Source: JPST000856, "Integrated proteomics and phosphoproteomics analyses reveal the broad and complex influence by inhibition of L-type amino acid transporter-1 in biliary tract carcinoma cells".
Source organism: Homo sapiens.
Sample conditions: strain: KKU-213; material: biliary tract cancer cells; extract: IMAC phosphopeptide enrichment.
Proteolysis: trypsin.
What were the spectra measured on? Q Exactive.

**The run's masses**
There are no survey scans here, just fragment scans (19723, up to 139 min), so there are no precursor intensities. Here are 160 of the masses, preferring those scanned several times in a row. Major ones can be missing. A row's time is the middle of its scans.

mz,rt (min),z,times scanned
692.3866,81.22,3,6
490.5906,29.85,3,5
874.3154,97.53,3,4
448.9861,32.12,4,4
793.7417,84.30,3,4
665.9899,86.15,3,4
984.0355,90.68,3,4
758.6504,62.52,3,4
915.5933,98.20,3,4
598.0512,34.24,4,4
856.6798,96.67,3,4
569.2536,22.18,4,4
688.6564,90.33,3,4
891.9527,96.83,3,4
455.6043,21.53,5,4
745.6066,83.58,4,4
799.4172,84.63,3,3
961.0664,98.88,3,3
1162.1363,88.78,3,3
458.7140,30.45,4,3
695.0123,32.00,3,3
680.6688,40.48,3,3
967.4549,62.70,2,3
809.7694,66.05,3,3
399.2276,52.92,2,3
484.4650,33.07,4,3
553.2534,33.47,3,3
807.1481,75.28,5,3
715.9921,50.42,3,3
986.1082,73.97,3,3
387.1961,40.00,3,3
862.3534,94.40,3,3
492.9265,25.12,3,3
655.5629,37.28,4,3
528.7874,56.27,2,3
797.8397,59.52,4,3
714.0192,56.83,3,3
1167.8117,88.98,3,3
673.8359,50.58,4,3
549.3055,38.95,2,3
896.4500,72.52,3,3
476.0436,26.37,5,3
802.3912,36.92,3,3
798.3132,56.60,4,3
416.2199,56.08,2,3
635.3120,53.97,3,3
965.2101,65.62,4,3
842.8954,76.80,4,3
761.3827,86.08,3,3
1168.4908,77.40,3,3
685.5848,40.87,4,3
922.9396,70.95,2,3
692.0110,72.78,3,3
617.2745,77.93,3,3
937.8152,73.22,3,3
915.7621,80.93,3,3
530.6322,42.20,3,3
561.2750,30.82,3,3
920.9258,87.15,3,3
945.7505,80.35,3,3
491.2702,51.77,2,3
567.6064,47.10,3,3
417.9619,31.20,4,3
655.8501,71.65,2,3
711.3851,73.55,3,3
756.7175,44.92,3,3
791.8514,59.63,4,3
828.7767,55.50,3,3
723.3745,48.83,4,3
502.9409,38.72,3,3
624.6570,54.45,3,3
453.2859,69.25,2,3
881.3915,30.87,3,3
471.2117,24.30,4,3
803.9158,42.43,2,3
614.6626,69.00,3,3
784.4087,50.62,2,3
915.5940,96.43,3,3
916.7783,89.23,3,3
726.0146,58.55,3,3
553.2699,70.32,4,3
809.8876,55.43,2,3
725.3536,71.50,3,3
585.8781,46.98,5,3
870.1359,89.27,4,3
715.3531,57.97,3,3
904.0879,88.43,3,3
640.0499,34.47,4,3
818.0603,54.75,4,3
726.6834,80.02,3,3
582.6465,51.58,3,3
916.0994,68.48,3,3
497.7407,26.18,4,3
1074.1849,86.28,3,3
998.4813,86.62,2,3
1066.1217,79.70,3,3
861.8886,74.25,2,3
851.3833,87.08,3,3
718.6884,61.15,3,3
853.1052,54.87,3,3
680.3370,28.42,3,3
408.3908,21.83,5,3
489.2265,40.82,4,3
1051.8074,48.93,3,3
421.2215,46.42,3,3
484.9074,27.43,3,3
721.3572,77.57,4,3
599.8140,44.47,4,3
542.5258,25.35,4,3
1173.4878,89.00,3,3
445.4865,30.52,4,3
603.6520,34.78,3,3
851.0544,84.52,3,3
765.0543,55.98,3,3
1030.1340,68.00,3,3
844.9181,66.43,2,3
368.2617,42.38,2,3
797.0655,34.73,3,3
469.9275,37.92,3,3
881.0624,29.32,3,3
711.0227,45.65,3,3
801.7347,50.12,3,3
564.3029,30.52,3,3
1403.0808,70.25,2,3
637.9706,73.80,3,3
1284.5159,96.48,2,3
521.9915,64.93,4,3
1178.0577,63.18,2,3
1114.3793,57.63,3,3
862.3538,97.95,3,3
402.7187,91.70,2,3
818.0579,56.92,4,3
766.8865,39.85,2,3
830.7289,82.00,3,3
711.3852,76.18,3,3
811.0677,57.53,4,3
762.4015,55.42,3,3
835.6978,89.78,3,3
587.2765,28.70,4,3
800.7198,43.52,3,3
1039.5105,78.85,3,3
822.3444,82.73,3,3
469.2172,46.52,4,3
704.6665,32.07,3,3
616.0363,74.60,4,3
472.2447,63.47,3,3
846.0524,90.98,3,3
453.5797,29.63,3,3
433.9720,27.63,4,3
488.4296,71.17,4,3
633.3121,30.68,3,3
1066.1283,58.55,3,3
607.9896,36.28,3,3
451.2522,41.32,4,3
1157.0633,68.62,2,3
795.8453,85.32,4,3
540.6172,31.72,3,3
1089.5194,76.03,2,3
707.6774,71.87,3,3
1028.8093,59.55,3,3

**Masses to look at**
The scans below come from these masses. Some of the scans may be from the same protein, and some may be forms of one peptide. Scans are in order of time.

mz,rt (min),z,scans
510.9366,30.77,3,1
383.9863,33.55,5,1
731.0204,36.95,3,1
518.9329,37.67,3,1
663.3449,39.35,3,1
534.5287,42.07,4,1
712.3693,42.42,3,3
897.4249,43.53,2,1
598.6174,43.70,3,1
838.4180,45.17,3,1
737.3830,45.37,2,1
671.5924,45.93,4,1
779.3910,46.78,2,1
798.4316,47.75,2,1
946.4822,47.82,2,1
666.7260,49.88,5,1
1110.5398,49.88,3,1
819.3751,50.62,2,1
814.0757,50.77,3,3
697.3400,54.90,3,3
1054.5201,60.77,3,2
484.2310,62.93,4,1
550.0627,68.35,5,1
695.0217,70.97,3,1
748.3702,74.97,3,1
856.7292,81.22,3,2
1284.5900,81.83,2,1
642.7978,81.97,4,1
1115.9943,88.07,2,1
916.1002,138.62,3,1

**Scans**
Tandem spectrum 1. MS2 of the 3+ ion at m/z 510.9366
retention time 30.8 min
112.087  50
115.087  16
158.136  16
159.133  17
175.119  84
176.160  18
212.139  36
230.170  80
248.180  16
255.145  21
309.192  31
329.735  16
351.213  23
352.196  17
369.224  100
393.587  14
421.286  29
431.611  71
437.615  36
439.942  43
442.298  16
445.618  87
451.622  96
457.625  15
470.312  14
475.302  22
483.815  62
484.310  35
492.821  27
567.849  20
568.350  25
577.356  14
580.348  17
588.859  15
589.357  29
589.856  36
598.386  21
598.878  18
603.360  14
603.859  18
Fragment assignments: {"y1": 175.12, "y3": 369.22, "b2^2": 329.74, "y2-17": 255.15, "y3-18": 351.21, "y3-17": 352.20, "b4-98^2": 442.30, "imm. R-17": 112.09, "intact tag": 230.17}
First choice: [TMT6plex]-AK[TMT6plex]S[Phospho]RT[Phospho]PPR
Probability: 98%
Other possibilities: none
Protein: Serine/arginine repetitive matrix protein 2 (SRRM2, Q9UQ35)

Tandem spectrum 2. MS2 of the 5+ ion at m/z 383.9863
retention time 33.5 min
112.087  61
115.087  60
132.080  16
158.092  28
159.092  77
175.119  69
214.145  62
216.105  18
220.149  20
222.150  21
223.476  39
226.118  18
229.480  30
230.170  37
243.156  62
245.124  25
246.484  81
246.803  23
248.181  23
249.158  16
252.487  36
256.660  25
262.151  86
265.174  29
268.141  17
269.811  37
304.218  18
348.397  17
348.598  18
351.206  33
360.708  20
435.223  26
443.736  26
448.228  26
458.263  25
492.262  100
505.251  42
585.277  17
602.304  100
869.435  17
Fragment assignments: {"y1": 175.12, "y2": 262.15, "y3": 448.23, "y4": 505.25, "y5": 602.30, "y7^2": 443.74, "y8^2": 492.26, "b2^2": 222.15, "y1-17": 158.09, "y2-17": 245.12, "y3-17^2": 216.11, "y5-17": 585.28, "y7-17": 869.44, "y7-17^2": 435.22, "b3-98^2": 256.66, "int. PQ": 226.12, "imm. R-17": 112.09, "imm. W": 159.09, "intact tag": 230.17}
First choice: [TMT6plex]-GRS[Phospho]RS[Phospho]PQRPGWSR
Probability: 99%
Other possibilities: none
Protein: Serine/arginine repetitive matrix protein 2 (SRRM2, Q9UQ35)

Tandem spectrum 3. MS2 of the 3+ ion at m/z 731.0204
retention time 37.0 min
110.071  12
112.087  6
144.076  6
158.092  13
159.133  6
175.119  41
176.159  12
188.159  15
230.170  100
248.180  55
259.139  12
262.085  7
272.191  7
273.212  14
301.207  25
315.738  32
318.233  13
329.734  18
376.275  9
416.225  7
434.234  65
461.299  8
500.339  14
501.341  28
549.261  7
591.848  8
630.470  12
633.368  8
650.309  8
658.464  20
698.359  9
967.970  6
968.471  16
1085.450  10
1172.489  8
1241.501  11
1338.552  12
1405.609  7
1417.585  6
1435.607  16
Fragment assignments: {"y1": 175.12, "y4": 434.23, "y5": 549.26, "y6": 650.31, "y10": 1085.45, "y11": 1172.49, "b1": 301.21, "b2": 658.46, "b2^2": 329.73, "y1-17": 158.09, "y2-17": 259.14, "y4-18": 416.23, "y12-98": 1241.50, "y13-98": 1338.55, "y14-98": 1435.61, "b5-98^2": 461.30, "b8-98^2": 591.85, "a1": 273.21, "a2": 630.47, "p-98^3": 698.36, "int. TC[Carbamidomethyl]": 262.09, "imm. R-17": 112.09, "intact tag": 230.17}
First choice: [TMT6plex]-AK[TMT6plex]PPS[Phospho]SSSTC[Carbamidomethyl]TDSATR
Probability: 98%
Other possibilities: none
Protein: Dysbindin (DTNBP1, Q96EV8)

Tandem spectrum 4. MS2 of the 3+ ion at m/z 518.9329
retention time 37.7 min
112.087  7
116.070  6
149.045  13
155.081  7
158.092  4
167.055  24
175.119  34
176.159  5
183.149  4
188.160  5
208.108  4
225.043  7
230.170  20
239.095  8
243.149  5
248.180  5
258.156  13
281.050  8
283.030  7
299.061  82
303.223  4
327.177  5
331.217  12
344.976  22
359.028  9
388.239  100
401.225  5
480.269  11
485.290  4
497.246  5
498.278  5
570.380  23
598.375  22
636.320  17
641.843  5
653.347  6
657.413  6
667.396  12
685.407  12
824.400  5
Fragment assignments: {"y1": 175.12, "y4^2": 258.16, "b1": 331.22, "b2": 388.24, "b3": 485.29, "b4": 598.38, "b5": 685.41, "y1-17": 158.09, "y3-17": 401.23, "y4-17": 498.28, "b5-18": 667.40, "a1": 303.22, "a4": 570.38, "a5": 657.41, "int. GP": 155.08, "imm. R-17": 112.09, "intact tag": 230.17}
First choice: [TMT6plex]-TGPLSTSS[Phospho]PSRR
Probability: 65%
Other possibilities: [TMT6plex]-TGPLSTS[Phospho]SPSRR (20%); [TMT6plex]-TGPLST[Phospho]SSPSRR (10%)
Positional isomers that this scan does not fully resolve.
Protein: Structure-specific endonuclease subunit SLX4 (SLX4, Q8IY92)

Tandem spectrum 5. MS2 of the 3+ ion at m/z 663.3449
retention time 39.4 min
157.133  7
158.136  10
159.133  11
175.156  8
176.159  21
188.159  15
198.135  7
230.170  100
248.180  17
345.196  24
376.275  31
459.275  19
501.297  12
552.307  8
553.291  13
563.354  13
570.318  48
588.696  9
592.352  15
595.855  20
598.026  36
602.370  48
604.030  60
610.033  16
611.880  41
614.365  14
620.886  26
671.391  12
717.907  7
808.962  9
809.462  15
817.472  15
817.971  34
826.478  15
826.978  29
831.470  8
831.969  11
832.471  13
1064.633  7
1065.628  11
Fragment assignments: {"y1": 376.28, "y3": 602.37, "b1": 345.20, "b2": 501.30, "y4-98": 671.39, "y6-98^2": 563.35, "y7-98^2": 611.88, "b3-98": 570.32, "intact tag": 230.17}
First choice: [TMT6plex]-DRS[Phospho]PPK[TMT6plex]S[Phospho]PEK[TMT6plex]
Probability: 99%
Other possibilities: none
Protein: Serine/arginine repetitive matrix protein 2 (SRRM2, Q9UQ35)

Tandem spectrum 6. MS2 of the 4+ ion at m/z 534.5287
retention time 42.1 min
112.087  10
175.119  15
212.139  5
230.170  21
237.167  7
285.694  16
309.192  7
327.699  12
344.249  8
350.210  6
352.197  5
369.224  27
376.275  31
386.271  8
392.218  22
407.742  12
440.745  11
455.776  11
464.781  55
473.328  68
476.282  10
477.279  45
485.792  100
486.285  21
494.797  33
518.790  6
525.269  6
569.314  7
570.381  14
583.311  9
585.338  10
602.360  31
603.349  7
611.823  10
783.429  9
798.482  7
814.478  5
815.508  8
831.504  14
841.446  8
Fragment assignments: {"y1": 376.28, "y2": 473.33, "y2^2": 237.17, "y3": 570.38, "y3^2": 285.69, "b6-98": 783.43, "b6-98^2": 392.22, "b7-98^2": 440.75, "b9-98^2": 518.79, "b10-98^2": 583.31, "b11-98^2": 611.82, "imm. R-17": 112.09, "intact tag": 230.17}
First choice: [TMT6plex]-SRSPGS[Phospho]PVGEGTGSPPK[TMT6plex]
Probability: 75%
Other possibilities: [TMT6plex]-SRS[Phospho]PGSPVGEGTGSPPK[TMT6plex] (20%)
Positional isomers that this scan does not fully resolve.
Protein: Alpha-adducin (ADD1, P35611)

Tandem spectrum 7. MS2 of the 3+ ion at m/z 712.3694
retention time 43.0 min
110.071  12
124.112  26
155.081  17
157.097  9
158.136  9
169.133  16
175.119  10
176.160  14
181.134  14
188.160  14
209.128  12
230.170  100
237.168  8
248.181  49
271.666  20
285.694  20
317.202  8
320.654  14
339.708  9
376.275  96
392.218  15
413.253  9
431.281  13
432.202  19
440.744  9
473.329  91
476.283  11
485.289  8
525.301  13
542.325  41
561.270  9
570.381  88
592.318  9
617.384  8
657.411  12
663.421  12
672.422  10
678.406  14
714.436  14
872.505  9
Fragment assignments: {"y1": 376.28, "y2": 473.33, "y2^2": 237.17, "y3": 570.38, "y3^2": 285.69, "y4": 657.41, "y5": 714.44, "y7": 872.51, "b1": 317.20, "b3^2": 320.65, "b3-98": 542.33, "b3-98^2": 271.67, "b6-98^2": 392.22, "b6-18^2": 432.20, "b7-98^2": 440.74, "int. PG": 155.08, "int. VG": 157.10, "intact tag": 230.17}
First choice: [TMT6plex]-SRS[Phospho]PGSPVGEGTGSPPK[TMT6plex]
Probability: 95%
Other possibilities: none
Protein: Alpha-adducin (ADD1, P35611)

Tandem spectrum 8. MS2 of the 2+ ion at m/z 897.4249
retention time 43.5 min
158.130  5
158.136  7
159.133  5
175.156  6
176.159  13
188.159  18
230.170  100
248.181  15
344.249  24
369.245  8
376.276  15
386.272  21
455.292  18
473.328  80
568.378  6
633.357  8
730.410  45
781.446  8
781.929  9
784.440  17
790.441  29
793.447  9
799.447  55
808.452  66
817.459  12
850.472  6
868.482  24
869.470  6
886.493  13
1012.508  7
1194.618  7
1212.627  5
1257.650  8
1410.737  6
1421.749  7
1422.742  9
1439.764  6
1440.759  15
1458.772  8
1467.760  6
Fragment assignments: {"y1": 376.28, "y2": 473.33, "y3": 633.36, "y4": 730.41, "b1": 386.27, "b2-98": 455.29, "b3-98": 568.38, "intact tag": 230.17}
First choice: [TMT6plex]-RS[Phospho]LSGSS[Phospho]PC[Carbamidomethyl]PK[TMT6plex]
Probability: 40%
Other possibilities: [TMT6plex]-RSLSGS[Phospho]S[Phospho]PC[Carbamidomethyl]PK[TMT6plex] (15%); [TMT6plex]-RSLS[Phospho]GSS[Phospho]PC[Carbamidomethyl]PK[TMT6plex] (10%); [TMT6plex]-RS[Phospho]LS[Phospho]GSSPC[Carbamidomethyl]PK[TMT6plex] (10%)
Positional isomers that this scan does not fully resolve.
Protein: Serine/arginine repetitive matrix protein 2 (SRRM2, Q9UQ35)

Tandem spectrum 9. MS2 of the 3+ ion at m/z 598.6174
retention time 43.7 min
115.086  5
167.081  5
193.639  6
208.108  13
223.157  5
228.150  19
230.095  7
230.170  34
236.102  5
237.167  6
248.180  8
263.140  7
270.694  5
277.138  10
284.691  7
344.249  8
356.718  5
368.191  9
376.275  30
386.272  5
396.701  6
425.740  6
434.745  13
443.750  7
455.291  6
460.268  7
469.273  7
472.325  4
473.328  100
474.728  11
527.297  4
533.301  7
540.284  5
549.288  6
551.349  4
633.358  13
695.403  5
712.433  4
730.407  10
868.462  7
Fragment assignments: {"y1": 376.28, "y2": 473.33, "y2^2": 237.17, "y3": 633.36, "y4": 730.41, "b1": 386.27, "b1^2": 193.64, "b2^2": 277.14, "b2-98": 455.29, "b2-98^2": 228.15, "b3-98^2": 284.69, "b4-98^2": 368.19, "b5-98^2": 396.70, "intact tag": 230.17}
First choice: [TMT6plex]-RS[Phospho]LS[Phospho]GSSPC[Carbamidomethyl]PK[TMT6plex]
Probability: 45%
Other possibilities: [TMT6plex]-RS[Phospho]LSGSS[Phospho]PC[Carbamidomethyl]PK[TMT6plex] (35%); [TMT6plex]-RS[Phospho]LSGS[Phospho]SPC[Carbamidomethyl]PK[TMT6plex] (15%)
Positional isomers that this scan does not fully resolve.
Protein: Serine/arginine repetitive matrix protein 2 (SRRM2, Q9UQ35)

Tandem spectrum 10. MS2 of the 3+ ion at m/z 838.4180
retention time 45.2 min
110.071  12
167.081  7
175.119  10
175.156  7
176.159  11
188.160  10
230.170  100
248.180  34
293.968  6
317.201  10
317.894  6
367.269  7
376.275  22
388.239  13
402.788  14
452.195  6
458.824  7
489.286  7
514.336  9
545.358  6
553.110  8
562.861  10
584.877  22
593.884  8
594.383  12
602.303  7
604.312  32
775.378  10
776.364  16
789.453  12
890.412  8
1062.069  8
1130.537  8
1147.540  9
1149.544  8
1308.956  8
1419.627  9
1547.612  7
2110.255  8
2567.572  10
Fragment assignments: {"y1": 376.28, "y2^2": 367.27, "y3^2": 402.79, "b1": 317.20, "b2": 388.24, "b3": 489.29, "b4": 604.31, "b6": 775.38, "y7-98^2": 584.88, "b10-98": 1147.54, "intact tag": 230.17}
First choice: [TMT6plex]-SATDGNTSTT[Phospho]PPTS[Phospho]AK[TMT6plex]K[TMT6plex] at M+2
Probability: 30%
Other possibilities: [TMT6plex]-SATDGNTSTT[Phospho]PPT[Phospho]SAK[TMT6plex]K[TMT6plex] at M+2 (15%); [TMT6plex]-SATDGNTS[Phospho]TTPPTS[Phospho]AK[TMT6plex]K[TMT6plex] at M+2 (10%); [TMT6plex]-SATDGNT[Phospho]STTPPTS[Phospho]AK[TMT6plex]K[TMT6plex] at M+2 (5%)
Positional isomers that this scan does not fully resolve.
Protein: Cullin-4B (CUL4B, Q13620), if the peptide is right

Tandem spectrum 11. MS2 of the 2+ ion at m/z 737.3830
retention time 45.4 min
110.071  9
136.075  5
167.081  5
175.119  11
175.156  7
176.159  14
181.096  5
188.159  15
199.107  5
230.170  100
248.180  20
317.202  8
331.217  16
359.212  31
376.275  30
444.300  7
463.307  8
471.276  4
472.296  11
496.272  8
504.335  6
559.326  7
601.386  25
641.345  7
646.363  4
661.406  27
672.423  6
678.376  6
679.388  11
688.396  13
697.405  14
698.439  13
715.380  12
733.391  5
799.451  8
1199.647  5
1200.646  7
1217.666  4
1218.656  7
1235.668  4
Fragment assignments: {"y1": 376.28, "y2": 463.31, "y4": 661.41, "b1": 359.21, "b2": 472.30, "b3": 559.33, "b4": 646.36, "b5-98": 715.38, "a1": 331.22, "a2": 444.30, "p-98^2": 688.40, "intact tag": 230.17}
First choice: [TMT6plex]-EISSS[Phospho]PTSK[TMT6plex]
Probability: 95%
Other possibilities: none
Protein: Serine/arginine repetitive matrix protein 2 (SRRM2, Q9UQ35)

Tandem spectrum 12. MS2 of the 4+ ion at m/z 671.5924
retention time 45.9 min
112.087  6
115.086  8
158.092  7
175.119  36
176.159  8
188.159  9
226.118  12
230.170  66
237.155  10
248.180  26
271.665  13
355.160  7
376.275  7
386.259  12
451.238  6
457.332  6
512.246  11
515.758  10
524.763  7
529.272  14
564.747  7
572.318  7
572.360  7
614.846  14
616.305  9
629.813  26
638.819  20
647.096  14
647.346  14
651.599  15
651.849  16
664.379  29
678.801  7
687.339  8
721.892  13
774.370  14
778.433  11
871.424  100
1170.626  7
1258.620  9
Fragment assignments: {"y1": 175.12, "y4": 529.27, "y5": 616.31, "y6": 687.34, "y7": 774.37, "y8": 871.42, "y9^2": 614.85, "y10^2": 664.38, "y11^2": 721.89, "y12^2": 778.43, "b2^2": 237.16, "b8^2": 564.75, "b10^2": 678.80, "y1-17": 158.09, "y4-17": 512.25, "b3-98^2": 271.67, "b7-98^2": 451.24, "b8-98^2": 515.76, "b10-98": 1258.62, "b10-98^2": 629.81, "p-98^4": 647.10, "int. PQ": 226.12, "int. PQE": 355.16, "int. VK[TMT6plex]": 457.33, "int. DVK[TMT6plex]": 572.36, "imm. R-17": 112.09, "intact tag": 230.17, "p-98^4 isotope": 647.35}
First choice: [TMT6plex]-SRS[Phospho]GSSQELDVK[TMT6plex]PSASPQER
Probability: 65%
Other possibilities: [TMT6plex]-SRSGS[Phospho]SQELDVK[TMT6plex]PSASPQER (15%); [TMT6plex]-SRSGSS[Phospho]QELDVK[TMT6plex]PSASPQER (10%); [TMT6plex]-S[Phospho]RSGSSQELDVK[TMT6plex]PSASPQER (5%)
Positional isomers that this scan does not fully resolve.
Protein: Serine/arginine repetitive matrix protein 2 (SRRM2, Q9UQ35)

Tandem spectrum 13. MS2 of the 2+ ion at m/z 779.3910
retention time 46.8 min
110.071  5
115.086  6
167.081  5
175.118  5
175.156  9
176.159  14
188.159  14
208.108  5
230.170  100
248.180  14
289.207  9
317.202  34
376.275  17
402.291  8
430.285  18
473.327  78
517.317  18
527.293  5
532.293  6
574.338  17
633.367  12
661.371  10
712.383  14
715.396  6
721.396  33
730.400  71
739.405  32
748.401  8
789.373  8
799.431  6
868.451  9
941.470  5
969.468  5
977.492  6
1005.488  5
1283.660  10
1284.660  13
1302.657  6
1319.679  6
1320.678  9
Fragment assignments: {"y1": 376.28, "y2": 473.33, "b1": 317.20, "b2": 430.29, "b3": 517.32, "b4": 574.34, "b5": 661.37, "y5-98": 799.43, "a1": 289.21, "a2": 402.29, "intact tag": 230.17}
First choice: [TMT6plex]-SLSGSS[Phospho]PC[Carbamidomethyl]PK[TMT6plex]
Probability: 99%
Other possibilities: none
Protein: Serine/arginine repetitive matrix protein 2 (SRRM2, Q9UQ35)

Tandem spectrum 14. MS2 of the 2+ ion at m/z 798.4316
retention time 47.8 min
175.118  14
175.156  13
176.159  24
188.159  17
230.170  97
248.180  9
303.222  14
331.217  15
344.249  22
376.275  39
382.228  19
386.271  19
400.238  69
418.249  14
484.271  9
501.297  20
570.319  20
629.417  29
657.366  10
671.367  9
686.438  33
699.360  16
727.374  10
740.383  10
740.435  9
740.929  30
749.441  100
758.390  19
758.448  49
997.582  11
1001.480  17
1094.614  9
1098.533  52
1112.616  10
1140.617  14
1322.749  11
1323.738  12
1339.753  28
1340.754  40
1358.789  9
Fragment assignments: {"y1": 376.28, "y4": 629.42, "y5": 686.44, "b1": 386.27, "b2": 501.30, "y8-98": 997.58, "y9-98": 1112.62, "b2-17": 484.27, "b3-98": 570.32, "b4-98": 699.36, "p-98^2": 749.44, "intact tag": 230.17}
First choice: [TMT6plex]-RDS[Phospho]ELGPGVK[TMT6plex]
Probability: 99%
Other possibilities: none
Protein: Formin-like protein 1 (FMNL1, O95466)

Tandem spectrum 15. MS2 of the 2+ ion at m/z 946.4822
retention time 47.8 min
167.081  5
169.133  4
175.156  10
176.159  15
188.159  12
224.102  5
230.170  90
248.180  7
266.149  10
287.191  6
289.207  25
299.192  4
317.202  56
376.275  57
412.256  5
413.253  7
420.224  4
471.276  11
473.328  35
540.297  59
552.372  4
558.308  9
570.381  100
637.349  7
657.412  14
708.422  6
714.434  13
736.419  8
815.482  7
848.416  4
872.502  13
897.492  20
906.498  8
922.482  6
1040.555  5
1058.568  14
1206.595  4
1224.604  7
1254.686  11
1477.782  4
Against scan 7, the neutral mass is about 243.14 Da lighter. The peaks in common include scan 7's b1, y1, y2, y3, y4, y5 and y7.
Fragment assignments: {"y1": 376.28, "y2": 473.33, "y3": 570.38, "y4": 657.41, "y5": 714.43, "y6": 815.48, "y7": 872.50, "y9": 1058.57, "y11": 1254.69, "b1": 317.20, "b3": 471.28, "y3-18": 552.37, "y9-18": 1040.56, "y14-98": 1477.78, "b4-98": 540.30, "b5-98": 637.35, "b6-98": 736.42, "b8-98": 922.48, "b12-98": 1224.60, "a1": 289.21, "p-98^2": 897.49, "intact tag": 230.17}
First choice: [TMT6plex]-SPGS[Phospho]PVGEGTGSPPK[TMT6plex]
Probability: 99%
Other possibilities: none
Protein: Alpha-adducin (ADD1, P35611)

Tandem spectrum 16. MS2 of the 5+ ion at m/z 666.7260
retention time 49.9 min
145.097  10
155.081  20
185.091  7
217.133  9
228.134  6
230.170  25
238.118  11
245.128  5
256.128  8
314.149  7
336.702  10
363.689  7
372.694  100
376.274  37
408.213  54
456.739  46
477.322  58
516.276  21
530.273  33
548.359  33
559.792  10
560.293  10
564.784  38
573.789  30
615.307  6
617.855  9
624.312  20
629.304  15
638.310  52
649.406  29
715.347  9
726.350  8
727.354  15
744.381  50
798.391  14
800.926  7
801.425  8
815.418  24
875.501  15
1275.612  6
Fragment assignments: {"y1": 376.27, "y2": 477.32, "y3": 548.36, "y4": 649.41, "y6": 875.50, "b5": 744.38, "b5^2": 372.69, "b6": 815.42, "b6^2": 408.21, "b7^2": 456.74, "b8^2": 530.27, "b9^2": 573.79, "b10": 1275.61, "b10^2": 638.31, "b12^2": 715.35, "y8-98^2": 516.28, "y13-98^2": 800.93, "b5-17": 727.35, "b5-18^2": 363.69, "b6-17": 798.39, "b9-18^2": 564.78, "b10-18^2": 629.30, "int. PG": 155.08, "int. PS": 185.09, "int. PF-28": 217.13, "int. PGT-18": 238.12, "int. PF": 245.13, "int. PGT": 256.13, "intact tag": 230.17, "y13-98^2 isotope": 801.43}
First choice: [TMT6plex]-RGEGDAPFSEPGTTSTQRPSS[Phospho]PETATK[TMT6plex]
Probability: 55%
Other possibilities: [TMT6plex]-RGEGDAPFSEPGTTS[Phospho]TQRPSSPETATK[TMT6plex] (15%); [TMT6plex]-RGEGDAPFSEPGTTST[Phospho]QRPSSPETATK[TMT6plex] (15%); [TMT6plex]-RGEGDAPFSEPGTTSTQRPS[Phospho]SPETATK[TMT6plex] (10%)
Positional isomers that this scan does not fully resolve.
Protein: Serine/arginine repetitive matrix protein 2 (SRRM2, Q9UQ35)

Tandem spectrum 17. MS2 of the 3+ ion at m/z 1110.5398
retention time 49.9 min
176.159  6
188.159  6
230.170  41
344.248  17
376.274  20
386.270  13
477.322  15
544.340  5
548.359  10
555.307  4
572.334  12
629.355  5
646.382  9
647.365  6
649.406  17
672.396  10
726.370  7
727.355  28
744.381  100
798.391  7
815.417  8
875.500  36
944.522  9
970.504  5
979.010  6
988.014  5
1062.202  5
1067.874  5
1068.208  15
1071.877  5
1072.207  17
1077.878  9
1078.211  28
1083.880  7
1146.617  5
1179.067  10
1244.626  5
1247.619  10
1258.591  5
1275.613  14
Fragment assignments: {"y1": 376.27, "y2": 477.32, "y3": 548.36, "y4": 649.41, "y6": 875.50, "b1": 386.27, "b3": 572.33, "b4": 629.36, "b5": 744.38, "b6": 815.42, "b10": 1275.61, "y7-98": 944.52, "y17-98^2": 979.01, "y22-98^2": 1244.63, "b3-17": 555.31, "b5-18": 726.37, "b5-17": 727.36, "b6-17": 798.39, "b10-17": 1258.59, "b21-98^2": 1179.07, "a3": 544.34, "a10": 1247.62, "p-98^3": 1077.88, "intact tag": 230.17, "p-98^3 isotope": 1078.21}
First choice: [TMT6plex]-RGEGDAPFSEPGTTSTQRPSS[Phospho]PETATK[TMT6plex]
Probability: 30%
Other possibilities: [TMT6plex]-RGEGDAPFSEPGTTS[Phospho]TQRPSSPETATK[TMT6plex] (20%); [TMT6plex]-RGEGDAPFSEPGT[Phospho]TSTQRPSSPETATK[TMT6plex] (15%); [TMT6plex]-RGEGDAPFSEPGTT[Phospho]STQRPSSPETATK[TMT6plex] (15%)
Positional isomers that this scan does not fully resolve.
Protein: Serine/arginine repetitive matrix protein 2 (SRRM2, Q9UQ35), if the peptide is right

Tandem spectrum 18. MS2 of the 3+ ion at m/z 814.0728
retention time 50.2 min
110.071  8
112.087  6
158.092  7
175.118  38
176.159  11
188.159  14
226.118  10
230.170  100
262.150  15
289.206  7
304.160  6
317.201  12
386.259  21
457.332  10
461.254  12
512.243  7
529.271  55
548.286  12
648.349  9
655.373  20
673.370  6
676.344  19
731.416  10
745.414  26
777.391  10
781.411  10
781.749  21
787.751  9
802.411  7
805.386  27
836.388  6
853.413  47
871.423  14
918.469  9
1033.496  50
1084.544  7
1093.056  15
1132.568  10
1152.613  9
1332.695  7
Fragment assignments: {"y1": 175.12, "y2": 304.16, "y4": 529.27, "b1": 317.20, "b3": 461.25, "b4": 548.29, "b5": 676.34, "b6": 805.39, "b7": 918.47, "b8": 1033.50, "b9": 1132.57, "b10^2": 745.41, "y1-17": 158.09, "y4-17": 512.24, "y8-98": 853.41, "y10-98^2": 655.37, "a1": 289.21, "a5": 648.35, "a6": 777.39, "p-98^3": 781.41, "int. PQ": 226.12, "int. VK[TMT6plex]": 457.33, "imm. R-17": 112.09, "intact tag": 230.17, "p-98^3 isotope": 781.75}
First choice: [TMT6plex]-SGSSQELDVK[TMT6plex]PSAS[Phospho]PQER
Probability: 85%
Other possibilities: [TMT6plex]-SGSSQELDVK[TMT6plex]PS[Phospho]ASPQER (10%)
Positional isomers that this scan does not fully resolve.
Protein: Serine/arginine repetitive matrix protein 2 (SRRM2, Q9UQ35)

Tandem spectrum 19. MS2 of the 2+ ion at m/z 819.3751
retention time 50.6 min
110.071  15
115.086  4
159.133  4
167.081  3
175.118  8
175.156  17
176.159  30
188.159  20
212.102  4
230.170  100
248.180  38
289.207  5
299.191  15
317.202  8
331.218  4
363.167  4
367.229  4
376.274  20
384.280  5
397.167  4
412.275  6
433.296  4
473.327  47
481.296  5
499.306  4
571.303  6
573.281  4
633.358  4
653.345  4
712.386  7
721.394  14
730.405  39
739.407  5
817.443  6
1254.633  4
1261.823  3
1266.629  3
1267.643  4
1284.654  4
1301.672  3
Against scan 13, this peptide measures about 79.97 Da heavier. Shared peaks include scan 13's y1 and y2. Moved by the same mass: scan 13's b1 to 397.17.
Fragment assignments: {"y1": 376.27, "y2": 473.33, "y3": 633.36, "y4": 730.41, "y5": 817.44, "b1": 397.17, "b2-98": 412.28, "b3-98": 499.31, "intact tag": 230.17}
First choice: [TMT6plex]-S[Phospho]LSGS[Phospho]SPC[Carbamidomethyl]PK[TMT6plex]
Probability: 80%
Other possibilities: [TMT6plex]-S[Phospho]LSGSS[Phospho]PC[Carbamidomethyl]PK[TMT6plex] (10%); [TMT6plex]-SLS[Phospho]GS[Phospho]SPC[Carbamidomethyl]PK[TMT6plex] (5%)
Positional isomers that this scan does not fully resolve.
Protein: Serine/arginine repetitive matrix protein 2 (SRRM2, Q9UQ35)

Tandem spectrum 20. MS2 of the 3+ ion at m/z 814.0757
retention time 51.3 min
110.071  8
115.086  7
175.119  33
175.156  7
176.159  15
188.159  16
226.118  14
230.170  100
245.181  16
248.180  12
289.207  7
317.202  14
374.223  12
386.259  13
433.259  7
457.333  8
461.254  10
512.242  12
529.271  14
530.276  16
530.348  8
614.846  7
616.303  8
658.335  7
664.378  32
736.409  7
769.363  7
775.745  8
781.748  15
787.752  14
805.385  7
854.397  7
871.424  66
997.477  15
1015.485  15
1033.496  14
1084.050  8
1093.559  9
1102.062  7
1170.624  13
The same precursor as scan 18. A modification may sit on another residue here, which would move the fragments between the two sites. The peaks in common include scan 18's b1, b3, y1 and y4.
Fragment assignments: {"y1": 175.12, "y4": 529.27, "y5": 616.30, "y8": 871.42, "y9^2": 614.85, "y10^2": 664.38, "b1": 317.20, "b2": 374.22, "b3": 461.25, "y4-17": 512.24, "y8-17": 854.40, "b4-98": 530.28, "b5-98": 658.34, "b8-98": 1015.49, "b10-98^2": 736.41, "a1": 289.21, "a3": 433.26, "int. PQ": 226.12, "int. VK[TMT6plex]": 457.33, "intact tag": 230.17}
First choice: [TMT6plex]-SGSS[Phospho]QELDVK[TMT6plex]PSASPQER
Probability: 98%
Other possibilities: none
Protein: Serine/arginine repetitive matrix protein 2 (SRRM2, Q9UQ35)

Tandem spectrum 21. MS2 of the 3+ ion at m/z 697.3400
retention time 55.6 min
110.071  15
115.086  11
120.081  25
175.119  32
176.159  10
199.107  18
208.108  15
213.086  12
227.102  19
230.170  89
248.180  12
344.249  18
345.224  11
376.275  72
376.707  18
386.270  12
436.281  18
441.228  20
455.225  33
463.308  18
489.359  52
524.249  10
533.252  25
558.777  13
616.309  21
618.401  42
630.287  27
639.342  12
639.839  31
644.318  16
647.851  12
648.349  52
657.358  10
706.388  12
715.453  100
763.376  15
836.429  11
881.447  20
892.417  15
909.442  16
Fragment assignments: {"y1": 376.28, "y2": 489.36, "y3": 618.40, "y4": 715.45, "b1": 386.27, "b5": 909.44, "b5^2": 455.23, "b3-17": 616.31, "b4-17": 763.38, "b5-17": 892.42, "b7-98^2": 533.25, "a5": 881.45, "int. PE-28": 199.11, "int. PD": 213.09, "int. PE": 227.10, "imm. F": 120.08, "intact tag": 230.17}
First choice: [TMT6plex]-RSC[Carbamidomethyl]FESS[Phospho]PDPELK[TMT6plex]
Probability: 80%
Other possibilities: [TMT6plex]-RSC[Carbamidomethyl]FES[Phospho]SPDPELK[TMT6plex] (15%)
Positional isomers that this scan does not fully resolve.
Protein: Serine/arginine repetitive matrix protein 2 (SRRM2, Q9UQ35)

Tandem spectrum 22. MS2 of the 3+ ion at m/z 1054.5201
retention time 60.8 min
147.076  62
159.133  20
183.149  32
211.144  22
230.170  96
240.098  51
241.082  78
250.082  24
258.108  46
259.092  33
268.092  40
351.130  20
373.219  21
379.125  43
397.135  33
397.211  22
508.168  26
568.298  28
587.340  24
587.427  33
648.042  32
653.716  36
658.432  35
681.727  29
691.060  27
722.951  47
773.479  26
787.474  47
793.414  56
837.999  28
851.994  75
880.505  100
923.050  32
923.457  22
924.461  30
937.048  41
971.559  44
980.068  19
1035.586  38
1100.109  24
Fragment assignments: {"y3": 373.22, "b4": 568.30, "b6": 793.41, "b6^2": 397.21, "y9-98": 923.46, "intact tag": 230.17}
First choice: [TMT6plex]-HGGSPQPLATTPLSQEPVNPPSEAS[Phospho]PTR
Probability: 40%
Other possibilities: [TMT6plex]-HGGSPQPLATTPLSQEPVNPPS[Phospho]EASPTR (10%)
Positional isomers that this scan does not fully resolve.
Protein: Serine/arginine repetitive matrix protein 2 (SRRM2, Q9UQ35), if the peptide is right

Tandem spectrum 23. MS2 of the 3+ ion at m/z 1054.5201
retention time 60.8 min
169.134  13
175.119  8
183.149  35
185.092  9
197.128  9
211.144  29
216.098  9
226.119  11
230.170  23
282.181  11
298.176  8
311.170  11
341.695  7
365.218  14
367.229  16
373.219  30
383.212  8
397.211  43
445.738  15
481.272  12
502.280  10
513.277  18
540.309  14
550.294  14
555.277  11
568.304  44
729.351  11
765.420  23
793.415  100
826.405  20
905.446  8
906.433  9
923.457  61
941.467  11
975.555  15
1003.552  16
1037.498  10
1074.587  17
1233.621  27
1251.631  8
Fragment assignments: {"y1": 175.12, "y3": 373.22, "b1": 367.23, "b3": 481.27, "b4": 568.30, "b6": 793.42, "b6^2": 397.21, "b7^2": 445.74, "b8": 1003.55, "b8^2": 502.28, "b9": 1074.59, "y5-98": 513.28, "y7-98": 729.35, "y8-98": 826.41, "y9-98": 923.46, "y10-98": 1037.50, "y12-98": 1233.62, "b4-18": 550.29, "a4": 540.31, "a6": 765.42, "a8": 975.56, "int. PV-28": 169.13, "int. PL-28": 183.15, "int. SP": 185.09, "int. PV": 197.13, "int. PL": 211.14, "int. SQ": 216.10, "int. PQ": 226.12, "int. PLA": 282.18, "int. PLS": 298.18, "int. PVN": 311.17, "int. PLSQE": 555.28, "intact tag": 230.17}
First choice: [TMT6plex]-HGGSPQPLATTPLSQEPVNPPSEAS[Phospho]PTR
Probability: 98%
Other possibilities: none
Protein: Serine/arginine repetitive matrix protein 2 (SRRM2, Q9UQ35)

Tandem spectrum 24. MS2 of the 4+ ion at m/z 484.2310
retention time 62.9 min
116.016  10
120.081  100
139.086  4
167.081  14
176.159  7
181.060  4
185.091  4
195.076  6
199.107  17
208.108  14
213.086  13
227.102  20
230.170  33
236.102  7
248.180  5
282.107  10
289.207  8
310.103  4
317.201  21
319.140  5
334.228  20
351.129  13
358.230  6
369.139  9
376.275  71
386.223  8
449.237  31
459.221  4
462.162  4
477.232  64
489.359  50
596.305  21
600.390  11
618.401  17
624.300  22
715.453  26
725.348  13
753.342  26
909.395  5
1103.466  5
Fragment assignments: {"y1": 376.28, "y2": 489.36, "y3": 618.40, "y4": 715.45, "y4^2": 358.23, "b1": 317.20, "b2": 477.23, "b3": 624.30, "b4": 753.34, "y3-18": 600.39, "b2-18": 459.22, "b6-98": 909.40, "a1": 289.21, "a2": 449.24, "a3": 596.31, "a4": 725.35, "int. PD-28": 185.09, "int. PE-28": 199.11, "int. PD": 213.09, "int. PE": 227.10, "imm. F": 120.08, "intact tag": 230.17}
First choice: [TMT6plex]-SC[Carbamidomethyl]FESS[Phospho]PDPELK[TMT6plex]
Probability: 80%
Other possibilities: [TMT6plex]-SC[Carbamidomethyl]FES[Phospho]SPDPELK[TMT6plex] (20%)
Positional isomers that this scan does not fully resolve.
Protein: Serine/arginine repetitive matrix protein 2 (SRRM2, Q9UQ35)

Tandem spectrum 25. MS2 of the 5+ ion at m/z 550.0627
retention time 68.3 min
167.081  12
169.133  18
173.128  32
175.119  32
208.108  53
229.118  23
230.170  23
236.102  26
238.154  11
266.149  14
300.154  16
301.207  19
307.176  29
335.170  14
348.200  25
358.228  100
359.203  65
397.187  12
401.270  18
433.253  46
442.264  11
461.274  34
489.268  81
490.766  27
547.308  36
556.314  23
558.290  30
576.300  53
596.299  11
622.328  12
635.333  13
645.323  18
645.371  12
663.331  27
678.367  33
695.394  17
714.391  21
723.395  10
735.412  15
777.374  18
Fragment assignments: {"y1": 175.12, "y3": 359.20, "y6^2": 397.19, "y10^2": 596.30, "b1": 301.21, "b2": 358.23, "b3": 489.27, "b4": 576.30, "b5": 663.33, "b6": 777.37, "y6-98": 695.39, "y6-98^2": 348.20, "y8-98^2": 433.25, "y9-98^2": 490.77, "y10-98^2": 547.31, "y12-98^2": 645.37, "b4-18": 558.29, "b5-18": 645.32, "a3": 461.27, "a5": 635.33, "int. LD": 229.12, "int. LDA": 300.15, "intact tag": 230.17}
First choice: [TMT6plex]-AGMSSNQSISS[Phospho]PVLDAVPRT[Phospho]PSR
Probability: 45%
Other possibilities: [TMT6plex]-AGMSSNQS[Phospho]ISSPVLDAVPRT[Phospho]PSR (40%); [TMT6plex]-AGMSSNQSIS[Phospho]SPVLDAVPRT[Phospho]PSR (10%)
Positional isomers that this scan does not fully resolve.
Protein: Serine/arginine repetitive matrix protein 2 (SRRM2, Q9UQ35)

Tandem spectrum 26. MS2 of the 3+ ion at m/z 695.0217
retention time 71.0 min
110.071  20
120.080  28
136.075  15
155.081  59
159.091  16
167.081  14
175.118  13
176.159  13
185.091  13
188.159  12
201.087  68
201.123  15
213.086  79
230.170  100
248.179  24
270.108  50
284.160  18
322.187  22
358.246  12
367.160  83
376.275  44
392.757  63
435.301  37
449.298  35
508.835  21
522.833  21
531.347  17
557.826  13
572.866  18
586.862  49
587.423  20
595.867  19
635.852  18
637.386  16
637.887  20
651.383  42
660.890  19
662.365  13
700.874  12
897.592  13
Fragment assignments: {"b1": 587.42, "b2^2": 358.25, "b6^2": 635.85, "y2-18": 201.09, "b3-98^2": 392.76, "b4-98": 897.59, "b4-98^2": 449.30, "b5-98^2": 522.83, "b6-98^2": 586.86, "b7-98^2": 651.38, "p-98^3": 662.37, "int. GPD": 270.11, "int. PGPD": 367.16, "imm. F": 120.08, "intact tag": 230.17}
First choice: [TMT6plex]-K[TMT6plex]QS[Phospho]LFQEPGPDVEA
Probability: 99%
Other possibilities: none
Protein: Differentially expressed in FDCP 8 homolog (DEF8, Q6ZN54)

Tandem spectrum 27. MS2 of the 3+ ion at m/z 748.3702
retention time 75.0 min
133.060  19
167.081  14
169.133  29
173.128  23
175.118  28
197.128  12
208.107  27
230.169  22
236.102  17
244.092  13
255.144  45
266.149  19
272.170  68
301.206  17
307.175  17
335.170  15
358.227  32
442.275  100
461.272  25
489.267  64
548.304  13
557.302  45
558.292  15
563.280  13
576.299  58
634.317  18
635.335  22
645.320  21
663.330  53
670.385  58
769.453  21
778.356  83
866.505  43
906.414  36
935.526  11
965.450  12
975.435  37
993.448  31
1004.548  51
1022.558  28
Fragment assignments: {"y1": 175.12, "y2": 272.17, "y4": 442.28, "y5": 557.30, "y6": 670.39, "y7": 769.45, "y8": 866.51, "b1": 301.21, "b2": 358.23, "y2-17": 255.14, "y9-98": 935.53, "y10-98": 1022.56, "intact tag": 230.17}
First choice: [TMT6plex]-AGM[Oxidation]SSNQSISS[Phospho]PVLDAVPR at M+2
Probability: 60%
Other possibilities: [TMT6plex]-AGM[Oxidation]S[Phospho]SNQSISSPVLDAVPR at M+2 (15%); [TMT6plex]-AGM[Oxidation]SS[Phospho]NQSISSPVLDAVPR at M+2 (15%)
Positional isomers that this scan does not fully resolve.
Protein: Serine/arginine repetitive matrix protein 2 (SRRM2, Q9UQ35)

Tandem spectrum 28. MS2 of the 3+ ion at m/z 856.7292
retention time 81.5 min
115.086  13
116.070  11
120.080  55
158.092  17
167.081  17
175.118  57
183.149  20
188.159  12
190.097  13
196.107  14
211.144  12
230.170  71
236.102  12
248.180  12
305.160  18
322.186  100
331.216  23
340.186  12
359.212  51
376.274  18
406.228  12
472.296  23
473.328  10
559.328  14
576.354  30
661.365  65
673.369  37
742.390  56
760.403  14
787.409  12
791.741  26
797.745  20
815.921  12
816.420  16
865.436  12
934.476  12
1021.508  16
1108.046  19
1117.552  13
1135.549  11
Fragment assignments: {"y1": 175.12, "y2": 322.19, "y5": 661.37, "b1": 359.21, "b2": 472.30, "b3": 559.33, "b4": 673.37, "y1-17": 158.09, "y2-17": 305.16, "y7-98": 787.41, "y8-98": 934.48, "y9-98": 1021.51, "y10-98": 1135.55, "y14-98^2": 815.92, "b5-98": 742.39, "a1": 331.22, "int. PL-28": 183.15, "int. PL": 211.14, "int. PLE": 340.19, "imm. F": 120.08, "intact tag": 230.17, "y14-98^2 isotope": 816.42}
First choice: [TMT6plex]-ELSNS[Phospho]PLRENSFGS[Phospho]PLEFR
Probability: 98%
Other possibilities: none
Protein: Serine/arginine repetitive matrix protein 2 (SRRM2, Q9UQ35)

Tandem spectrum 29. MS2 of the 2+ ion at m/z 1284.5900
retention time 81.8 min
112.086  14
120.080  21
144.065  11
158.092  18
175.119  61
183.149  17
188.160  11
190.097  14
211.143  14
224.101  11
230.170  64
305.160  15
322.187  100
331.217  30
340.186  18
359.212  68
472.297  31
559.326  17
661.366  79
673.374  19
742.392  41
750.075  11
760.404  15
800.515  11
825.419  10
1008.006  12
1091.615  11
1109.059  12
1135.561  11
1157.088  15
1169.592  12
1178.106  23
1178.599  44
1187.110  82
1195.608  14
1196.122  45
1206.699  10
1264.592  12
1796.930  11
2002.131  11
Same neutral mass as scan 28, in a different charge state and at about the same time. The peaks in common include that scan's b1, b2, b3, b4, y1, y2 and y5.
Fragment assignments: {"y1": 175.12, "y2": 322.19, "y5": 661.37, "b1": 359.21, "b2": 472.30, "b3": 559.33, "b4": 673.37, "y1-17": 158.09, "y2-17": 305.16, "y10-98": 1135.56, "y11-98": 1264.59, "b5-98": 742.39, "a1": 331.22, "int. PL-28": 183.15, "int. PL": 211.14, "int. PLE": 340.19, "imm. R-17": 112.09, "imm. F": 120.08, "intact tag": 230.17}
First choice: [TMT6plex]-ELSNS[Phospho]PLRENSFGS[Phospho]PLEFR
Probability: 70%
Other possibilities: [TMT6plex]-ELSNSPLRENS[Phospho]FGS[Phospho]PLEFR (20%); [TMT6plex]-ELSNS[Phospho]PLRENS[Phospho]FGSPLEFR (5%)
Positional isomers that this scan does not fully resolve.
Protein: Serine/arginine repetitive matrix protein 2 (SRRM2, Q9UQ35)

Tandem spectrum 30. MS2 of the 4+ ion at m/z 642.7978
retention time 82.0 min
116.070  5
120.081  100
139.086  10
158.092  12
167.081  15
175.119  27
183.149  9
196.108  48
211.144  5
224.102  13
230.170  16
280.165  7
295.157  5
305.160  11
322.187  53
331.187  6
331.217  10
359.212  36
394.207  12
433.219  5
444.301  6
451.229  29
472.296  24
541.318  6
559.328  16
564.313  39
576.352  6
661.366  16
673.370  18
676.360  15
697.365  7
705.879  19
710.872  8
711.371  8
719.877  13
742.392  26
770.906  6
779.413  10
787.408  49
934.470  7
The same neutral mass as scan 28, at another charge and at about the same time. Recurring here: scan 28's b1, b2, b3, b4, y1, y2 and y5.
Fragment assignments: {"y1": 175.12, "y2": 322.19, "y3": 451.23, "y4": 564.31, "y5": 661.37, "y5^2": 331.19, "b1": 359.21, "b2": 472.30, "b3": 559.33, "b4": 673.37, "y1-17": 158.09, "y2-17": 305.16, "y3-18": 433.22, "y7-98": 787.41, "y7-98^2": 394.21, "y8-98": 934.47, "b3-18": 541.32, "b5-98": 742.39, "b10-98^2": 676.36, "b11-98^2": 719.88, "a1": 331.22, "a2": 444.30, "int. PL-28": 183.15, "int. PL": 211.14, "int. PLRENS": 697.37, "imm. F": 120.08, "intact tag": 230.17}
First choice: [TMT6plex]-ELSNS[Phospho]PLRENSFGS[Phospho]PLEFR
Probability: 98%
Other possibilities: none
Protein: Serine/arginine repetitive matrix protein 2 (SRRM2, Q9UQ35)

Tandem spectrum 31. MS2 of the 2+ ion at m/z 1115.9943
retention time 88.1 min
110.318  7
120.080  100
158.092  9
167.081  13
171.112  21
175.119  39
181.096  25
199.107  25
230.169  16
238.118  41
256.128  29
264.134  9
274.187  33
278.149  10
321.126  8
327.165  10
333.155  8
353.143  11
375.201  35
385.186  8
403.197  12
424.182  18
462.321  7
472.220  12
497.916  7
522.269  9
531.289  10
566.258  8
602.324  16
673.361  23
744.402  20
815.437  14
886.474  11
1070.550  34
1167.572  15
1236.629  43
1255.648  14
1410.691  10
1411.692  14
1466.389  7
Fragment assignments: {"y1": 175.12, "y2": 274.19, "y4": 531.29, "y5": 602.32, "y6": 673.36, "y7": 744.40, "y8": 815.44, "y9": 886.47, "y11": 1070.55, "b2": 321.13, "y1-17": 158.09, "y13-98": 1236.63, "y15-98": 1410.69, "int. PT-28": 171.11, "int. PT-18": 181.10, "int. PT": 199.11, "int. PTG-18": 238.12, "int. PTG": 256.13, "int. PSAA": 327.17, "int. FPTG": 403.20, "imm. F": 120.08, "y15-98 isotope": 1411.69}
First choice: [Acetyl]-MFPTGFSSPS[Phospho]PSAAAAAQEVR
Probability: 95%
Other possibilities: none
Protein: a variant or close relative of Cullin-4B (CUL4B, Q13620)

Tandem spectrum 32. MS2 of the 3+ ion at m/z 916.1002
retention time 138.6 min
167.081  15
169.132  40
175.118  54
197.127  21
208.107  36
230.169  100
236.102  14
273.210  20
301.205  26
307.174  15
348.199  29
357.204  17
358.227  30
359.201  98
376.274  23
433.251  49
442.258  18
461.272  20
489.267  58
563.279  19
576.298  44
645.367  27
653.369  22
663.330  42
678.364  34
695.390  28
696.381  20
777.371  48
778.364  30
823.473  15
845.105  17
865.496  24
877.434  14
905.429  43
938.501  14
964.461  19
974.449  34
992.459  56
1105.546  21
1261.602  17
Fragment assignments: {"y1": 175.12, "y3": 359.20, "b1": 301.21, "b2": 358.23, "b3": 489.27, "b4": 576.30, "b5": 663.33, "b6": 777.37, "b7": 905.43, "b8": 992.46, "b9": 1105.55, "y6-98": 695.39, "y6-98^2": 348.20, "y8-98": 865.50, "y8-98^2": 433.25, "y12-98^2": 645.37, "b8-18": 974.45, "b11-98": 1261.60, "a1": 273.21, "a3": 461.27, "a7": 877.43, "a8": 964.46, "int. PV-28": 169.13, "int. PV": 197.13, "intact tag": 230.17}
First choice: [TMT6plex]-AGMSSNQSISS[Phospho]PVLDAVPRT[Phospho]PSR
Probability: 80%
Other possibilities: [TMT6plex]-AGMSSNQSIS[Phospho]SPVLDAVPRT[Phospho]PSR (15%)
Positional isomers that this scan does not fully resolve.
Protein: Serine/arginine repetitive matrix protein 2 (SRRM2, Q9UQ35)

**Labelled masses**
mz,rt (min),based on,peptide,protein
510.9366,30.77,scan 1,[TMT6plex]-AK[TMT6plex]S[Phospho]RT[Phospho]PPR,SRRM2
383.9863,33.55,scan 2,[TMT6plex]-GRS[Phospho]RS[Phospho]PQRPGWSR,SRRM2
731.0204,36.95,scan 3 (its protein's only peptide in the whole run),[TMT6plex]-AK[TMT6plex]PPS[Phospho]SSSTC[Carbamidomethyl]TDSATR,DTNBP1 (rests on one peptide)
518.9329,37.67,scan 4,[TMT6plex]-TGPLSTSS[Phospho]PSRR (site uncertain),SLX4
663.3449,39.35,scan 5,[TMT6plex]-DRS[Phospho]PPK[TMT6plex]S[Phospho]PEK[TMT6plex],SRRM2
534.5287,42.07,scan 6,[TMT6plex]-SRSPGS[Phospho]PVGEGTGSPPK[TMT6plex] (site uncertain),ADD1
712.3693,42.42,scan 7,[TMT6plex]-SRS[Phospho]PGSPVGEGTGSPPK[TMT6plex],ADD1
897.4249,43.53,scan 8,[TMT6plex]-RS[Phospho]LSGSS[Phospho]PC[Carbamidomethyl]PK[TMT6plex] (site uncertain),SRRM2
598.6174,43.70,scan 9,[TMT6plex]-RS[Phospho]LS[Phospho]GSSPC[Carbamidomethyl]PK[TMT6plex] (site uncertain),SRRM2
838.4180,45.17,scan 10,[TMT6plex]-SATDGNTSTT[Phospho]PPTS[Phospho]AK[TMT6plex]K[TMT6plex] at M+2 (only a guess),"CUL4B, if the peptide is right"
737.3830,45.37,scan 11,[TMT6plex]-EISSS[Phospho]PTSK[TMT6plex],SRRM2
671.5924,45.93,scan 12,[TMT6plex]-SRS[Phospho]GSSQELDVK[TMT6plex]PSASPQER (site uncertain),SRRM2
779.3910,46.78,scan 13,[TMT6plex]-SLSGSS[Phospho]PC[Carbamidomethyl]PK[TMT6plex],SRRM2
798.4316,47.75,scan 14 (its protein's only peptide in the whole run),[TMT6plex]-RDS[Phospho]ELGPGVK[TMT6plex],FMNL1 (rests on one peptide)
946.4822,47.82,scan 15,[TMT6plex]-SPGS[Phospho]PVGEGTGSPPK[TMT6plex],ADD1
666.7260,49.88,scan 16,[TMT6plex]-RGEGDAPFSEPGTTSTQRPSS[Phospho]PETATK[TMT6plex] (site uncertain),SRRM2
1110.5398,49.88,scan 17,[TMT6plex]-RGEGDAPFSEPGTTSTQRPSS[Phospho]PETATK[TMT6plex] (only a guess),"SRRM2, if the peptide is right"
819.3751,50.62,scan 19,[TMT6plex]-S[Phospho]LSGS[Phospho]SPC[Carbamidomethyl]PK[TMT6plex] (site uncertain),SRRM2
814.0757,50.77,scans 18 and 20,[TMT6plex]-SGSS[Phospho]QELDVK[TMT6plex]PSASPQER,SRRM2
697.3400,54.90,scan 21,[TMT6plex]-RSC[Carbamidomethyl]FESS[Phospho]PDPELK[TMT6plex] (site uncertain),SRRM2
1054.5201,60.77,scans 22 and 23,[TMT6plex]-HGGSPQPLATTPLSQEPVNPPSEAS[Phospho]PTR,SRRM2
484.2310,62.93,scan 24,[TMT6plex]-SC[Carbamidomethyl]FESS[Phospho]PDPELK[TMT6plex] (site uncertain),SRRM2
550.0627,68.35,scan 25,[TMT6plex]-AGMSSNQSISS[Phospho]PVLDAVPRT[Phospho]PSR (site uncertain),SRRM2
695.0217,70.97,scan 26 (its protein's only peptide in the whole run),[TMT6plex]-K[TMT6plex]QS[Phospho]LFQEPGPDVEA,DEF8 (rests on one peptide)
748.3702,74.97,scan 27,[TMT6plex]-AGM[Oxidation]SSNQSISS[Phospho]PVLDAVPR at M+2 (site uncertain),SRRM2
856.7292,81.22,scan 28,[TMT6plex]-ELSNS[Phospho]PLRENSFGS[Phospho]PLEFR,SRRM2
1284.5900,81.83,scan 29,[TMT6plex]-ELSNS[Phospho]PLRENSFGS[Phospho]PLEFR (site uncertain),SRRM2
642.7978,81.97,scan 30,[TMT6plex]-ELSNS[Phospho]PLRENSFGS[Phospho]PLEFR,SRRM2
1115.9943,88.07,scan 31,[Acetyl]-MFPTGFSSPS[Phospho]PSAAAAAQEVR,a variant or close relative of CUL4B
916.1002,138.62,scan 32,[TMT6plex]-AGMSSNQSISS[Phospho]PVLDAVPRT[Phospho]PSR (site uncertain),SRRM2

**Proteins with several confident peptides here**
- Scans 1, 2, 5, 8, 9, 11, 12, 13, 16, 18, 19, 20, 21, 23, 24, 25, 27, 28, 29, 30 and 32: 15 peptides of Serine/arginine repetitive matrix protein 2 (SRRM2, Q9UQ35). These scans cover residues 303-329, 374-411, 452-460, 532-544, 777-787, 806-813, 870-882, 1316-1334, 1394-1416 and 1537-1556 of its 2752 residues. Scans 17 and 22 may belong here too.
- Scans 6, 7 and 15: 2 peptides of Alpha-adducin (ADD1, P35611). These scans cover residues 353-369 of its 737 residues.